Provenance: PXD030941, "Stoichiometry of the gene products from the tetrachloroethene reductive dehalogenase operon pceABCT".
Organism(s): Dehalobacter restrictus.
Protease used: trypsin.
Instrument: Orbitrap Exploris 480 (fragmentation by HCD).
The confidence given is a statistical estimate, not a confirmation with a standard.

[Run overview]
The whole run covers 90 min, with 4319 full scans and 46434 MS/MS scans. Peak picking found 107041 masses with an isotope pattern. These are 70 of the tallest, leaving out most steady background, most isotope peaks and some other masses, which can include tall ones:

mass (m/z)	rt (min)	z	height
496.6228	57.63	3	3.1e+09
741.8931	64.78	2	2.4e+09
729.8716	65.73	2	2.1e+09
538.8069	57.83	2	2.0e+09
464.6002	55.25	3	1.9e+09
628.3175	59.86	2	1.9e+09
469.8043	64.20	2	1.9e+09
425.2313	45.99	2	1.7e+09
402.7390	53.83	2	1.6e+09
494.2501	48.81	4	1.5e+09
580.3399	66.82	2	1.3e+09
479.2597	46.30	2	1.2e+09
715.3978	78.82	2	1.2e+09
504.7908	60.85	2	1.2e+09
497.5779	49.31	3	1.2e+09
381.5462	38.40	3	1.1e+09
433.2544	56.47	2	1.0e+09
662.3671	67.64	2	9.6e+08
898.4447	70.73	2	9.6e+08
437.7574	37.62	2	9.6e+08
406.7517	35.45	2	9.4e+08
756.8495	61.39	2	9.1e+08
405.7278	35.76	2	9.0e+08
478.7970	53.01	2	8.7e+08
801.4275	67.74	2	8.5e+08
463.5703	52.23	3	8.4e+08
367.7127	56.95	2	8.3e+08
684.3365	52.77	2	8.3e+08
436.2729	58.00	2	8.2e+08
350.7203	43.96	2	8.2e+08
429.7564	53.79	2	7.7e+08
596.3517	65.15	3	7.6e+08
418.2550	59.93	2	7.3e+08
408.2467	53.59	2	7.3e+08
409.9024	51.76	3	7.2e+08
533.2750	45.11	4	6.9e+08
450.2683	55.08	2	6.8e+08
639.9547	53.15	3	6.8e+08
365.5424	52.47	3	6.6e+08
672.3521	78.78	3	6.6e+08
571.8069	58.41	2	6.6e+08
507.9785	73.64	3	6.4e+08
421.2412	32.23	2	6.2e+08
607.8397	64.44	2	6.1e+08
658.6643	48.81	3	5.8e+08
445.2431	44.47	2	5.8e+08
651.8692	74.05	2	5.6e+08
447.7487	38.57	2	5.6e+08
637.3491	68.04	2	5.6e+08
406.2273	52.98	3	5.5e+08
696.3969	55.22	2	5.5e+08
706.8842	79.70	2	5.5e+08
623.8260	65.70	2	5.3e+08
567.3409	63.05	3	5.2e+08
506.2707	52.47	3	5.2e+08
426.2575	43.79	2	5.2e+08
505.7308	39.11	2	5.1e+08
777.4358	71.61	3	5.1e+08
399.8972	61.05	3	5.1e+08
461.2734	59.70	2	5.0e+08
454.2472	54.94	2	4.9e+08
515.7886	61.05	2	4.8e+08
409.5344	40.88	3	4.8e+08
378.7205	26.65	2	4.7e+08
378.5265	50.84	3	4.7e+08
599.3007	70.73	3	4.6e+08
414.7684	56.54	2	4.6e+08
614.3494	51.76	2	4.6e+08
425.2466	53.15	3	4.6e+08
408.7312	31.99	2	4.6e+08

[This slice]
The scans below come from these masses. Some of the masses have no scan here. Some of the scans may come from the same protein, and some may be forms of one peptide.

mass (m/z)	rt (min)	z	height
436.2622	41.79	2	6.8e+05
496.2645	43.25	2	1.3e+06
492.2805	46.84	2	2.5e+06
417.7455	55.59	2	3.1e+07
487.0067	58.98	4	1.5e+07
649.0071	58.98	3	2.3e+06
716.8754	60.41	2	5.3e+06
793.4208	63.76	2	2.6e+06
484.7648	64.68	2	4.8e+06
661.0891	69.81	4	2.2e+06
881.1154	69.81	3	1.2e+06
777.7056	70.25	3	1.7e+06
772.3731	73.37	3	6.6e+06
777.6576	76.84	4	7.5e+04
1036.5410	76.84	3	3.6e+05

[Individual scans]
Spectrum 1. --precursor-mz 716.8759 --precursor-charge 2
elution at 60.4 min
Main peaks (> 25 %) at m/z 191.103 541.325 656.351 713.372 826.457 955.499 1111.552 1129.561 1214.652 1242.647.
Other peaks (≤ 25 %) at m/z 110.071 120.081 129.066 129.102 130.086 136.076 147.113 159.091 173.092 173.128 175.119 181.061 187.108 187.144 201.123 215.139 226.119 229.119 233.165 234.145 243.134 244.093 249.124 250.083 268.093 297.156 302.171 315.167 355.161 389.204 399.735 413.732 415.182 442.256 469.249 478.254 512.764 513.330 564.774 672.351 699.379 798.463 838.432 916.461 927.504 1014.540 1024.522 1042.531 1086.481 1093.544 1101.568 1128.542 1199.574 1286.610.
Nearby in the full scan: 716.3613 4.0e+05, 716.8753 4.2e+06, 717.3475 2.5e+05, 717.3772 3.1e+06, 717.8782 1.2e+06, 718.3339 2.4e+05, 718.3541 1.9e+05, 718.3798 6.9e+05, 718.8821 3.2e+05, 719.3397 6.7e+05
Peak assignments: 159.09 = imm(W), 173.09 = y2-H2O+, 173.13 = SI-CO internal, 187.14 = IT-CO internal, 191.10 = y2+, 201.12 = SI internal, 215.14 = IT internal, 243.13 = IE internal, 302.17 = SIT internal, 389.20 = SSIT internal, 413.73 = b7++, 415.18 = N(+0.98)GIE internal, 442.26 = b3+, 469.25 = b8-H2O++, 478.25 = y5+, 512.76 = b9-H2O++, 513.33 = a4+, 541.33 = b4+, 656.35 = b5+, 672.35 = b12++, 713.37 = b6+, 798.46 = a7+, 826.46 = b7+, 927.50 = a8+, 955.50 = b8+, 1014.54 = a9+, 1024.52 = b9-H2O+, 1042.53 = b9+, 1101.57 = a10+, 1111.55 = b10-H2O+, 1129.56 = b10+, 1214.65 = a11+, 1242.65 = b11+
Rank 1: RVWVN(+0.98)GIESSITA
Confidence: high
Source protein: Amidohydrolase family protein (GQ588_06805, A0A857DLQ2)

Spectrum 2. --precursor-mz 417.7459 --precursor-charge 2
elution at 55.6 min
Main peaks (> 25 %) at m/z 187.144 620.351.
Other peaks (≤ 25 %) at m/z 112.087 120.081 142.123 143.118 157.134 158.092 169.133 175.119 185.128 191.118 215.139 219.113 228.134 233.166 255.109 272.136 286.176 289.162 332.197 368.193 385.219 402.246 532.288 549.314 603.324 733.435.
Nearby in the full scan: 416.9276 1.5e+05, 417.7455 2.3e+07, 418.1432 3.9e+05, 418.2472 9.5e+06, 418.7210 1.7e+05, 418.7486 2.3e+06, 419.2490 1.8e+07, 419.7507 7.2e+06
Peak assignments: 112.09 = imm(R-NH3), 120.08 = imm(F), 157.13 = IA-CO internal, 158.09 = y1-NH3+, 175.12 = y1+, 185.13 = IA internal, 187.14 = a2+, 191.12 = AF-CO internal, 215.14 = b2+, 219.11 = AF internal, 228.13 = LN internal, 272.14 = y2-NH3+, 286.18 = b3+, 289.16 = y2+, 332.20 = IAF internal, 385.22 = y3-NH3+, 402.25 = y3+, 532.29 = y4-NH3+, 549.31 = y4+, 603.32 = y5-NH3+, 620.35 = y5+, 733.44 = y6+
Rank 1: TIAFLNR
Confidence: high
Source protein: Amidohydrolase family protein (GQ588_06805, A0A857DLQ2)

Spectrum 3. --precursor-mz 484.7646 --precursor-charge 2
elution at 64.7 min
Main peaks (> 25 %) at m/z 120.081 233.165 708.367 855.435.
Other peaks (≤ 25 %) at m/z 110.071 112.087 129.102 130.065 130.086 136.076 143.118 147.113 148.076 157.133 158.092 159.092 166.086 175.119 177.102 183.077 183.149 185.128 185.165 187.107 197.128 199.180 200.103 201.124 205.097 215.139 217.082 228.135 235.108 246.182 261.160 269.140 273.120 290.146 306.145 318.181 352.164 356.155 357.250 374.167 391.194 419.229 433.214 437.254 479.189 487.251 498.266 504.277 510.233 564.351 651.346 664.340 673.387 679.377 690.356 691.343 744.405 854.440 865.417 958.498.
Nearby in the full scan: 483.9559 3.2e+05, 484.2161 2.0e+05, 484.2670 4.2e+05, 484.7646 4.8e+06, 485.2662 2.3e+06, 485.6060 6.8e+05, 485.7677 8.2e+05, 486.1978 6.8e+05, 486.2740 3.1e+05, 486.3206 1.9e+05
Peak assignments: 112.09 = imm(R-NH3), 120.08 = imm(F), 158.09 = y1-NH3+, 175.12 = y1+, 177.10 = FG-CO internal, 197.13 = IT-H2O internal, 205.10 = FG internal, 215.14 = IT internal, 217.08 = TD internal, 233.17 = a2+, 261.16 = b2+, 273.12 = y2-NH3+, 290.15 = y2+, 318.18 = b3+, 352.16 = FGF internal, 374.17 = y3-NH3+, 391.19 = y3+, 419.23 = GFIT internal, 487.25 = y4-NH3+, 504.28 = y4+, 651.35 = y5+, 679.38 = b6+, 690.36 = y6-H2O+, 691.34 = y6-NH3+, 708.37 = y6+, 855.44 = y7+
Rank 1: LFGFITDR
Confidence: high
Source protein: Amidohydrolase family protein (GQ588_06805, A0A857DLQ2)

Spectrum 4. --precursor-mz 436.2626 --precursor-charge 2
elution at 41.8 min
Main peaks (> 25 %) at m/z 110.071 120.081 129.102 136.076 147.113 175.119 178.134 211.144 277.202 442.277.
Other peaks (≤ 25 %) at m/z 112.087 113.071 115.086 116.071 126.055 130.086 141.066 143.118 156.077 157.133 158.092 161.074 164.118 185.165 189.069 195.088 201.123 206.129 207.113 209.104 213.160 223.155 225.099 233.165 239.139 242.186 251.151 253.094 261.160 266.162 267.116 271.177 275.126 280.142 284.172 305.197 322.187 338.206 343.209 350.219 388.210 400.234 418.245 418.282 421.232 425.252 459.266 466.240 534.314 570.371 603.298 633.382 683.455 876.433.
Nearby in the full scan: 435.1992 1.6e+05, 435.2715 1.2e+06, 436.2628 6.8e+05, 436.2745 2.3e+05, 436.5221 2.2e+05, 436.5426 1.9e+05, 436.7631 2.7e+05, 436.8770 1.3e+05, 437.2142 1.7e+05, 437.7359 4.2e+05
Peak assignments: 112.09 = imm(R-NH3), 158.09 = y1-NH3+, 161.07 = a2+, 175.12 = y1+, 189.07 = b2+, 207.11 = b4-NH3++, 271.18 = y2-NH3+, 425.25 = y4-NH3+, 442.28 = y4+, 570.37 = y5+, 683.46 = y6+
Rank 1: GMIKPGLR
Confidence: medium
Source protein: Amidohydrolase family protein (GQ588_06805, A0A857DLQ2), if the peptide is right

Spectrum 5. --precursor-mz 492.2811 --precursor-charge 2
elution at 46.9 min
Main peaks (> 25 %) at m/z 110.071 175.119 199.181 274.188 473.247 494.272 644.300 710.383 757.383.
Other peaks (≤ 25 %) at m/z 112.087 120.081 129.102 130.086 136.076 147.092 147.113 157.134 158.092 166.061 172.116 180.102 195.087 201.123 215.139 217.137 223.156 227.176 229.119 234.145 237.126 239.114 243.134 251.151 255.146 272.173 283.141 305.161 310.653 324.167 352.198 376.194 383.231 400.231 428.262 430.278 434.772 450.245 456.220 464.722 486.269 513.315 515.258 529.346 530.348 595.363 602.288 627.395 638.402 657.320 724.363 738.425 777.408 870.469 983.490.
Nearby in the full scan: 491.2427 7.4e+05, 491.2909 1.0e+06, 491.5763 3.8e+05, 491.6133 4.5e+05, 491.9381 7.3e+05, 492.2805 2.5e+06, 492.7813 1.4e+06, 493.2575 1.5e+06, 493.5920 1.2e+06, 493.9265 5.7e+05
Peak assignments: 112.09 = imm(R-NH3), 158.09 = y1-NH3+, 175.12 = y1+, 199.18 = a2+, 227.18 = b2+, 255.15 = y2-NH3+, 272.17 = y2+, 400.23 = y3+, 515.26 = y4+, 644.30 = y5+, 757.38 = y6+, 870.47 = y7+
Rank 1: IIIEDQPR
Confidence: high
Source protein: Amidohydrolase family protein (GQ588_06805, A0A857DLQ2)
Probable second peptide in the scan: MIIHPGQVEPSNR, 3+, precursor 493.26. Ions: 376.19 = y3+, 473.25 = y4+, 602.29 = y5+, 777.41 = b7+, 983.49 = y9+

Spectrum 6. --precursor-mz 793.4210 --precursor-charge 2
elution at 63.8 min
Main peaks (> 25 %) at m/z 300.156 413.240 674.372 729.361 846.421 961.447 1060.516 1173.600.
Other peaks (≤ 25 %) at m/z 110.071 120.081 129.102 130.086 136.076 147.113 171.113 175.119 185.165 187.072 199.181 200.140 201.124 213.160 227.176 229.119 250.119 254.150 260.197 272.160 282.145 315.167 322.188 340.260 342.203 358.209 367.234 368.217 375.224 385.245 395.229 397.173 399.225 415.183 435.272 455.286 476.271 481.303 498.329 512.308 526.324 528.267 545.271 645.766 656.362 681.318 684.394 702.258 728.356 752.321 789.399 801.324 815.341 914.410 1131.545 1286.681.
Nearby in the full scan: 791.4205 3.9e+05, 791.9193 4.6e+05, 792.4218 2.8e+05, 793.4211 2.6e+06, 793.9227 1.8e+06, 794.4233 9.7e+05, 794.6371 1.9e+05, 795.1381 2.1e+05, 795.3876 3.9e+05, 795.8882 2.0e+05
Peak assignments: 129.10 = y1-H2O+, 130.09 = y1-NH3+, 147.11 = y1+, 185.17 = LV-CO internal, 187.07 = b2+, 199.18 = LL-CO internal, 201.12 = DL-CO internal, 213.16 = LV internal, 227.18 = LL internal, 229.12 = DL internal, 260.20 = y2+, 272.16 = a3+, 282.15 = b3-H2O+, 300.16 = b3+, 340.26 = LLL internal, 342.20 = DLL internal, 375.22 = y3+, 385.25 = a4+, 395.23 = b4-H2O+, 413.24 = b4+, 415.18 = DPTT internal, 455.29 = DLLL internal, 476.27 = y4+, 498.33 = a5+, 526.32 = b5+, 528.27 = PTTDI internal, 656.36 = y6-H2O+, 674.37 = y6+, 789.40 = y7+, 846.42 = y8+, 961.45 = y9+, 1060.52 = y10+, 1173.60 = y11+, 1286.68 = y12+
Rank 1: ADLLLVDGDPTTDIK
Confidence: high
Source protein: Amidohydrolase family protein (GQ588_06805, A0A857DLQ2)

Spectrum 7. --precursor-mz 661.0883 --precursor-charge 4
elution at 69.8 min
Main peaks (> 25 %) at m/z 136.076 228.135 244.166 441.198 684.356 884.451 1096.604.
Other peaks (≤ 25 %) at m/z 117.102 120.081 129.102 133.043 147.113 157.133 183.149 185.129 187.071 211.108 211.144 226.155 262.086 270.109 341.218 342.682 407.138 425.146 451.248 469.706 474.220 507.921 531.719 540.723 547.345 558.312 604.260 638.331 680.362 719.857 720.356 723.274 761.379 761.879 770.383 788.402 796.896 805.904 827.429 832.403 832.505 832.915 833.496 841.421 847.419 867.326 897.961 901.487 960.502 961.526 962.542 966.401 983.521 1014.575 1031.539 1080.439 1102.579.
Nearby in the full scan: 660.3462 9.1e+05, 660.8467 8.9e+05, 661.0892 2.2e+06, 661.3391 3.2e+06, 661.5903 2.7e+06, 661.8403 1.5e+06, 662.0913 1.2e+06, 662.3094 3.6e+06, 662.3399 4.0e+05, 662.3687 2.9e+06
Peak assignments: 120.08 = imm(F), 129.10 = y1-H2O+, 133.04 = imm(C(cam)), 136.08 = imm(Y), 147.11 = y1+, 157.13 = AL-CO internal, 183.15 = PI-CO internal, 185.13 = AL internal, 211.14 = PI internal, 226.16 = y2-H2O+, 244.17 = y2+, 262.09 = TC(+57.02) internal, 342.68 = y6++, 407.14 = TC(+57.02)Y-H2O internal, 425.15 = TC(+57.02)Y internal, 441.20 = PIDD internal, 451.25 = b8++, 474.22 = y4+, 558.31 = b10++, 638.33 = b11++, 684.36 = y6+, 719.86 = b12++, 720.36 = b12++ iso1, 761.38 = b13-H2O++, 761.88 = b13-NH3++, 770.38 = b13++, 788.40 = b7+, 796.90 = b14-H2O++, 805.90 = b14++, 832.92 = b15-NH3++, 841.42 = b15++, 847.42 = y7+, 897.96 = b16++, 901.49 = b8+, 960.50 = y8+, 1014.58 = b9+, 1031.54 = y9+, 1102.58 = y10+
Rank 1: KRPGFSDILTC(+57.02)YTAALYPIDDPK
Confidence: high
Source protein: Amidohydrolase family protein (GQ588_06805, A0A857DLQ2)

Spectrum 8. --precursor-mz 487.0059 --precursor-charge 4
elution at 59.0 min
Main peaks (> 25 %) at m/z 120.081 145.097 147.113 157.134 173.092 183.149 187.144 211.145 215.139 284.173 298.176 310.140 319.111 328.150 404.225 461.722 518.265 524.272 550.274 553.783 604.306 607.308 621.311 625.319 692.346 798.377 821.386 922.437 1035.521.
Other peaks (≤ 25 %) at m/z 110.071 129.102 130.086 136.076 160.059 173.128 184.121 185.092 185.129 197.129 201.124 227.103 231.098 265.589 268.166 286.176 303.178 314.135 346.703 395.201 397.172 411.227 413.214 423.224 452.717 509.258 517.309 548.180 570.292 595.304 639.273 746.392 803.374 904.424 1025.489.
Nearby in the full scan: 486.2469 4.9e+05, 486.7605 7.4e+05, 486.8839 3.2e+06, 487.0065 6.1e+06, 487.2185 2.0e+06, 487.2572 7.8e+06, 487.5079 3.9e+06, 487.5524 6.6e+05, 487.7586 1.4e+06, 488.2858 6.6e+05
Peak assignments: 110.07 = imm(H), 129.10 = y1-H2O+, 130.09 = y1-NH3+, 145.10 = TA-CO internal, 147.11 = y1+, 157.13 = AL-CO internal, 173.09 = TA internal, 173.13 = LS-CO internal, 183.15 = a2+, 185.09 = SP internal, 185.13 = AL internal, 187.14 = TI-CO internal, 197.13 = TI-H2O internal, 201.12 = LS internal, 211.15 = b2+, 215.14 = TI internal, 227.10 = PE internal, 231.10 = ET internal, 268.17 = ITA-H2O internal, 284.17 = y2+, 286.18 = ITA internal, 298.18 = b3+, 310.14 = PET-H2O internal, 314.14 = SPE internal, 328.15 = PET internal, 395.20 = y3-H2O+, 413.21 = y3+, 452.72 = y8-H2O++, 461.72 = y8++, 509.26 = y9-H2O++, 518.27 = y9++, 524.27 = b5+, 550.27 = y4+, 553.78 = y10++, 595.30 = y11-H2O++, 604.31 = y11++, 607.31 = b6-H2O+, 621.31 = y5+, 625.32 = b6+, 692.35 = y6+, 803.37 = y7-H2O+, 821.39 = y7+, 904.42 = y8-H2O+, 922.44 = y8+, 1035.52 = y9+
Rank 1: PLSPETITALTEAAHEHK
Confidence: high
Source protein: Amidohydrolase family protein (GQ588_06805, A0A857DLQ2)

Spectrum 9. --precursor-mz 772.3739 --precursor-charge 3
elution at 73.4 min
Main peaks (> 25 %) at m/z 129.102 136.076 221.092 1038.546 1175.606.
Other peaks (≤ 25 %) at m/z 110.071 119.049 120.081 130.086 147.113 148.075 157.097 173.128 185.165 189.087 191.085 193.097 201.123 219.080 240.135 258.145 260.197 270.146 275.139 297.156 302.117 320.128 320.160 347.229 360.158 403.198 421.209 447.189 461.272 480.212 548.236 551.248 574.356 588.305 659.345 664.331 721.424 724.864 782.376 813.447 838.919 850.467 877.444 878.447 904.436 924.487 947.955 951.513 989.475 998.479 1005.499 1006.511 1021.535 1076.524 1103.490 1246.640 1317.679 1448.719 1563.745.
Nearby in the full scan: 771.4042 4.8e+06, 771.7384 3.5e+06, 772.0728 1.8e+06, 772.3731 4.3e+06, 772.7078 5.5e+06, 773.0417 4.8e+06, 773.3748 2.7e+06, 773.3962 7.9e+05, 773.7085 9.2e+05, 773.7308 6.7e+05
Peak assignments: 110.07 = imm(H), 120.08 = imm(F), 129.10 = y1-H2O+, 130.09 = y1-NH3+, 136.08 = imm(Y), 147.11 = y1+, 157.10 = GV internal, 173.13 = VT-CO internal, 189.09 = TS internal, 191.09 = SM-CO internal, 193.10 = a2+, 201.12 = VT internal, 219.08 = SM internal, 221.09 = b2+, 240.14 = GVT-H2O internal, 258.15 = GVT internal, 260.20 = y2+, 302.12 = TSM-H2O internal, 320.13 = TSM internal, 320.16 = b3+, 347.23 = y3+, 360.16 = MLD internal, 403.20 = b4-H2O+, 421.21 = b4+, 447.19 = SMLD internal, 461.27 = y4+, 574.36 = y5+, 588.31 = y10++, 659.35 = y12++, 721.42 = y6+, 724.86 = y13++, 782.38 = y14++, 838.92 = y15++, 850.47 = y7+, 904.44 = y16++, 947.96 = y17++, 951.51 = y8+, 989.48 = y18-H2O++, 998.48 = y18++, 1038.55 = y9+, 1076.52 = y20++, 1175.61 = y10+, 1246.64 = y11+, 1317.68 = y12+, 1448.72 = y13+, 1563.75 = y14+
Rank 1: YGVTSMLDMAAHSTEFINSLK
Confidence: high
Source protein: Amidohydrolase family protein (GQ588_06805, A0A857DLQ2)

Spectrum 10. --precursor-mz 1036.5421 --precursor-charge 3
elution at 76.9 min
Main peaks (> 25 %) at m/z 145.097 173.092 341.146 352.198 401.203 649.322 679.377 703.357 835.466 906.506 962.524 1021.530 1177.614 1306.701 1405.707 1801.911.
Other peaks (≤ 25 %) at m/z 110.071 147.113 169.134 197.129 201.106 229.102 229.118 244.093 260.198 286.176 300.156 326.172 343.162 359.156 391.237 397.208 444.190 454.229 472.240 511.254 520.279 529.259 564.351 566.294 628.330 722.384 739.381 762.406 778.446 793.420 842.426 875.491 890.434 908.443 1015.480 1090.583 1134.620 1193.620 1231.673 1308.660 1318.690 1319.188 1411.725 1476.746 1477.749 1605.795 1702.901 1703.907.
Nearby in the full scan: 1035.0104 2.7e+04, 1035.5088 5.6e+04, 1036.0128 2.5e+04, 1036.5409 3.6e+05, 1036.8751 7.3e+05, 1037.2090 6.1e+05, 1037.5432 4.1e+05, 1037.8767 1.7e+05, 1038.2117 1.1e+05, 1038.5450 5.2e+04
Peak assignments: 110.07 = imm(H), 145.10 = a2+, 147.11 = y1+, 169.13 = PV-CO internal, 173.09 = b2+, 197.13 = PV internal, 201.11 = PM-CO internal, 229.10 = PM internal, 229.12 = ID internal, 244.09 = DAG internal, 260.20 = y2+, 286.18 = b3+, 300.16 = AID internal, 326.17 = PVE internal, 343.16 = DAGV internal, 352.20 = ITH internal, 391.24 = y3+, 397.21 = PVEA internal, 401.20 = b4+, 444.19 = PMSQ internal, 454.23 = b5-H2O+, 472.24 = b5+, 511.25 = b6-H2O+, 520.28 = y4+, 529.26 = b6+, 628.33 = b7+, 649.32 = y5+, 703.36 = y12++, 762.41 = y6+, 842.43 = b9+, 875.49 = y7+, 962.52 = y8+, 1090.58 = y9+, 1177.61 = y10+, 1193.62 = b12+, 1306.70 = b13+, 1308.66 = y11+, 1318.69 = y24++, 1319.19 = y24++ iso1, 1405.71 = y12+, 1411.73 = y26++, 1476.75 = y13+, 1477.75 = y13+ iso1, 1605.80 = y14+, 1702.90 = b17+, 1703.91 = b17+ iso1, 1801.91 = y16+
Rank 1: TAIDAGVDVITHIPVEAPMSQSLIEEMLK
Confidence: high
Source protein: Amidohydrolase family protein (GQ588_06805, A0A857DLQ2)

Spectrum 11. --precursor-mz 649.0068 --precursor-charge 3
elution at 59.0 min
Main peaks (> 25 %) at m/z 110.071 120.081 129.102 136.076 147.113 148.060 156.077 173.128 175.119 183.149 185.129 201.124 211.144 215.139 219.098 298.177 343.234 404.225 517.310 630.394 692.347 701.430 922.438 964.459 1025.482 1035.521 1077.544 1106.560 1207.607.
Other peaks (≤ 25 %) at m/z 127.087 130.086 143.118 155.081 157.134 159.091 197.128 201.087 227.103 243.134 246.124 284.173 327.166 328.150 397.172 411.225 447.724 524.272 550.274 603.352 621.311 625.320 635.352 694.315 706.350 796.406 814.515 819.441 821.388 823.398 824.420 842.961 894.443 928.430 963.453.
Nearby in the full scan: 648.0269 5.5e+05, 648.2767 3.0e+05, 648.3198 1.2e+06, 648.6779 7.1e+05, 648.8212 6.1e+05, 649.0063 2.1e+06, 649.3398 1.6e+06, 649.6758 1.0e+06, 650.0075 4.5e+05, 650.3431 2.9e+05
Same neutral mass as scan 8, at another charge and at about the same time. The peaks in common include that scan's y1+, y2+, y4+, y5+, y6+, y7+, y8+ and y9+.
Peak assignments: 110.07 = imm(H), 129.10 = y1-H2O+, 130.09 = y1-NH3+, 147.11 = y1+, 183.15 = a2+, 211.14 = b2+, 284.17 = y2+, 298.18 = b3+, 328.15 = PET internal, 524.27 = b5+, 550.27 = y4+, 621.31 = y5+, 625.32 = b6+, 692.35 = y6+, 821.39 = y7+, 824.42 = y15++, 922.44 = y8+, 1035.52 = y9+, 1106.56 = y10+, 1207.61 = y11+
Rank 1: PLSPETITALTEAAHEHK
Confidence: high
Source protein: Amidohydrolase family protein (GQ588_06805, A0A857DLQ2)

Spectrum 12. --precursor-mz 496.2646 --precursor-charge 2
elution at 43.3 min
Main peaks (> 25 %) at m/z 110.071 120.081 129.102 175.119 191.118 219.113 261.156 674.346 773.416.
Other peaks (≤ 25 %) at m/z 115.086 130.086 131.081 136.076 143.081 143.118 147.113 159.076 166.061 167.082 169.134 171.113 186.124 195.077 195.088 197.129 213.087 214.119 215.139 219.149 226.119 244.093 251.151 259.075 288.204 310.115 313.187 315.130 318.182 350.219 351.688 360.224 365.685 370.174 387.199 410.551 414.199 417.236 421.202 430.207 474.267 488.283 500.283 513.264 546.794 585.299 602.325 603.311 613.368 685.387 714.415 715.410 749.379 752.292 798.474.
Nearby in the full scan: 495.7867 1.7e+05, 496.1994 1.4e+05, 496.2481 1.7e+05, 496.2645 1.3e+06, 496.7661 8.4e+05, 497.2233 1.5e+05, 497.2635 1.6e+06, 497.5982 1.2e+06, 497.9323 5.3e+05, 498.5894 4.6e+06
Peak assignments: 120.08 = imm(F), 129.10 = y1-H2O+, 130.09 = y1-NH3+, 143.12 = VA-CO internal, 147.11 = y1+, 171.11 = VA internal, 186.12 = VN-CO internal, 191.12 = a2+, 214.12 = VN internal, 219.11 = b2+, 244.09 = DQ internal, 261.16 = y2+, 315.13 = ADQ internal, 318.18 = b3+, 360.22 = y3+, 414.20 = VADQ internal, 488.28 = y4+, 585.30 = y5-H2O+, 603.31 = y5+, 674.35 = y6+, 773.42 = y7+
Rank 1: AFVADQVNK
Confidence: high
Source protein: Amidohydrolase family protein (GQ588_06805, A0A857DLQ2)
Probable second peptide in the scan: ELHGTTHTIIPDR, 3+, precursor 497.26. Ions: 175.12 = y1+, 387.20 = y3+, 500.28 = y4+, 613.37 = y5+, 714.42 = y6+

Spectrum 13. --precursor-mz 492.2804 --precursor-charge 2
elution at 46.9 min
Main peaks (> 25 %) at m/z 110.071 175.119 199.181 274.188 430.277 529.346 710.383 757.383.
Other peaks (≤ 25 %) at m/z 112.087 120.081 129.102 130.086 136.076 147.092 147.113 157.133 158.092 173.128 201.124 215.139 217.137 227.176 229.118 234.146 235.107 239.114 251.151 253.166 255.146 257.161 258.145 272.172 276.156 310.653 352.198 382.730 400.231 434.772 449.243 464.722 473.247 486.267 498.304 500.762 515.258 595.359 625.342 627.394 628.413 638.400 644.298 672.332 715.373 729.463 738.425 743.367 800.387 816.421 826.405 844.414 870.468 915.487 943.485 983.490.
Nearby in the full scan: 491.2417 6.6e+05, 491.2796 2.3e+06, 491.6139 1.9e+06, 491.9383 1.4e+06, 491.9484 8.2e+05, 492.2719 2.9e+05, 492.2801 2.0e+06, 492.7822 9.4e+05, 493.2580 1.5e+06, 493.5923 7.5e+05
Same precursor as scan 5 and at about the same time. Shared peaks include that scan's b2+, y1+, y2+, y3+, y4+, y5+, y6+ and y7+.
Peak assignments: 112.09 = imm(R-NH3), 158.09 = y1-NH3+, 175.12 = y1+, 199.18 = a2+, 227.18 = b2+, 255.15 = y2-NH3+, 272.17 = y2+, 400.23 = y3+, 515.26 = y4+, 644.30 = y5+, 757.38 = y6+, 870.47 = y7+
Rank 1: IIIEDQPR
Confidence: high
Source protein: Amidohydrolase family protein (GQ588_06805, A0A857DLQ2)
Probable second peptide in the scan: VREETGATVVGVVR, 3+, precursor 491.28. Ions: 274.19 = y2+, 430.28 = y4+, 529.35 = y5+, 628.41 = y6+, 672.33 = b6+, 729.46 = y7+, 743.37 = b7+, 844.41 = b8+, 943.49 = b9+

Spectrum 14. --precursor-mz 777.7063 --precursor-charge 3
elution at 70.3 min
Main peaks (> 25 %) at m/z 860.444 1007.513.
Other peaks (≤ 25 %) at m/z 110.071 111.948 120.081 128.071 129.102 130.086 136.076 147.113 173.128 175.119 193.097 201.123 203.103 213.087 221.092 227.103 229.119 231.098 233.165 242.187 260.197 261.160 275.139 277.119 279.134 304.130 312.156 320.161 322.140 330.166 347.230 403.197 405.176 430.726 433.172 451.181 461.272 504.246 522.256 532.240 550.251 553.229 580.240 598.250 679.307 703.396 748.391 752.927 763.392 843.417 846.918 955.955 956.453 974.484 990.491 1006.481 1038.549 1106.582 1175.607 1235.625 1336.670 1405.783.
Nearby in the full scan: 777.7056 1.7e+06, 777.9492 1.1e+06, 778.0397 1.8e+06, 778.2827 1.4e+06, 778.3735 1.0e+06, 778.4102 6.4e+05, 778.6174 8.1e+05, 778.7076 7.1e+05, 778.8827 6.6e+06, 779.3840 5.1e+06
Compared with scan 9, the neutral mass is about 16.00 Da heavier. Recurring here: scan 9's b2+, b3+, y1+, y2+, y3+, y4+, y9+ and y10+. Moved by the same mass, divided by the ion's charge: that scan's y15++ to 846.92, y17++ to 955.96, y18++ to 1006.48.
Peak assignments: 110.07 = imm(H), 120.08 = imm(F), 129.10 = y1-H2O+, 130.09 = y1-NH3+, 136.08 = imm(Y), 147.11 = y1+, 193.10 = a2+, 221.09 = b2+, 242.19 = y2-H2O+, 260.20 = y2+, 320.16 = b3+, 347.23 = y3+, 403.20 = b4-H2O+, 461.27 = y4+, 504.25 = EFIN internal, 846.92 = y15++, 955.96 = y17++, 956.45 = y17++ iso1, 974.48 = y18-CH4SO++, 1006.48 = y18++, 1038.55 = y9+, 1175.61 = y10+
Rank 1: YGVTSMLDM(+15.99)AAHSTEFINSLK
Confidence: fairly high
Lower-ranked matches: YGVTSM(+15.99)LDMAAHSTEFINSLK - very low
Source protein: Amidohydrolase family protein (GQ588_06805, A0A857DLQ2)

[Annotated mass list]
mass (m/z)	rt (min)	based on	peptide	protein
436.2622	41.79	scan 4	GMIKPGLR (uncertain)	Amidohydrolase family protein (A0A857DLQ2), if the peptide is right
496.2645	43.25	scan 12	AFVADQVNK	Amidohydrolase family protein (A0A857DLQ2)
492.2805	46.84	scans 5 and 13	IIIEDQPR	Amidohydrolase family protein (A0A857DLQ2)
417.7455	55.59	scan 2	TIAFLNR	Amidohydrolase family protein (A0A857DLQ2)
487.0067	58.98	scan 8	PLSPETITALTEAAHEHK	Amidohydrolase family protein (A0A857DLQ2)
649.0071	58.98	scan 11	PLSPETITALTEAAHEHK	Amidohydrolase family protein (A0A857DLQ2)
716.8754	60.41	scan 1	RVWVN(+0.98)GIESSITA	Amidohydrolase family protein (A0A857DLQ2)
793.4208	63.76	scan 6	ADLLLVDGDPTTDIK	Amidohydrolase family protein (A0A857DLQ2)
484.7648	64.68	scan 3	LFGFITDR	Amidohydrolase family protein (A0A857DLQ2)
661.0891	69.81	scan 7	KRPGFSDILTC(+57.02)YTAALYPIDDPK	Amidohydrolase family protein (A0A857DLQ2)
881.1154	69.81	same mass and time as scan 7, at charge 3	KRPGFSDILTC(+57.02)YTAALYPIDDPK	Amidohydrolase family protein (A0A857DLQ2)
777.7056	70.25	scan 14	YGVTSMLDM(+15.99)AAHSTEFINSLK (site uncertain)	Amidohydrolase family protein (A0A857DLQ2)
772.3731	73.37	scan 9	YGVTSMLDMAAHSTEFINSLK	Amidohydrolase family protein (A0A857DLQ2)
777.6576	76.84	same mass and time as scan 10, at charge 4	TAIDAGVDVITHIPVEAPMSQSLIEEMLK	Amidohydrolase family protein (A0A857DLQ2)
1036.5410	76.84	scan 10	TAIDAGVDVITHIPVEAPMSQSLIEEMLK	Amidohydrolase family protein (A0A857DLQ2)

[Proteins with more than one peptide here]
- Scans 1, 2, 3, 5, 6, 7, 8, 9, 10, 11, 12, 13 and 14: 10 peptides of Amidohydrolase family protein (GQ588_06805, A0A857DLQ2). These scans cover residues 13-65, 72-79, 84-101, 116-144, 159-165, 240-247, 256-270 and 277-289 of its 289 residues. Scan 4 may belong here too.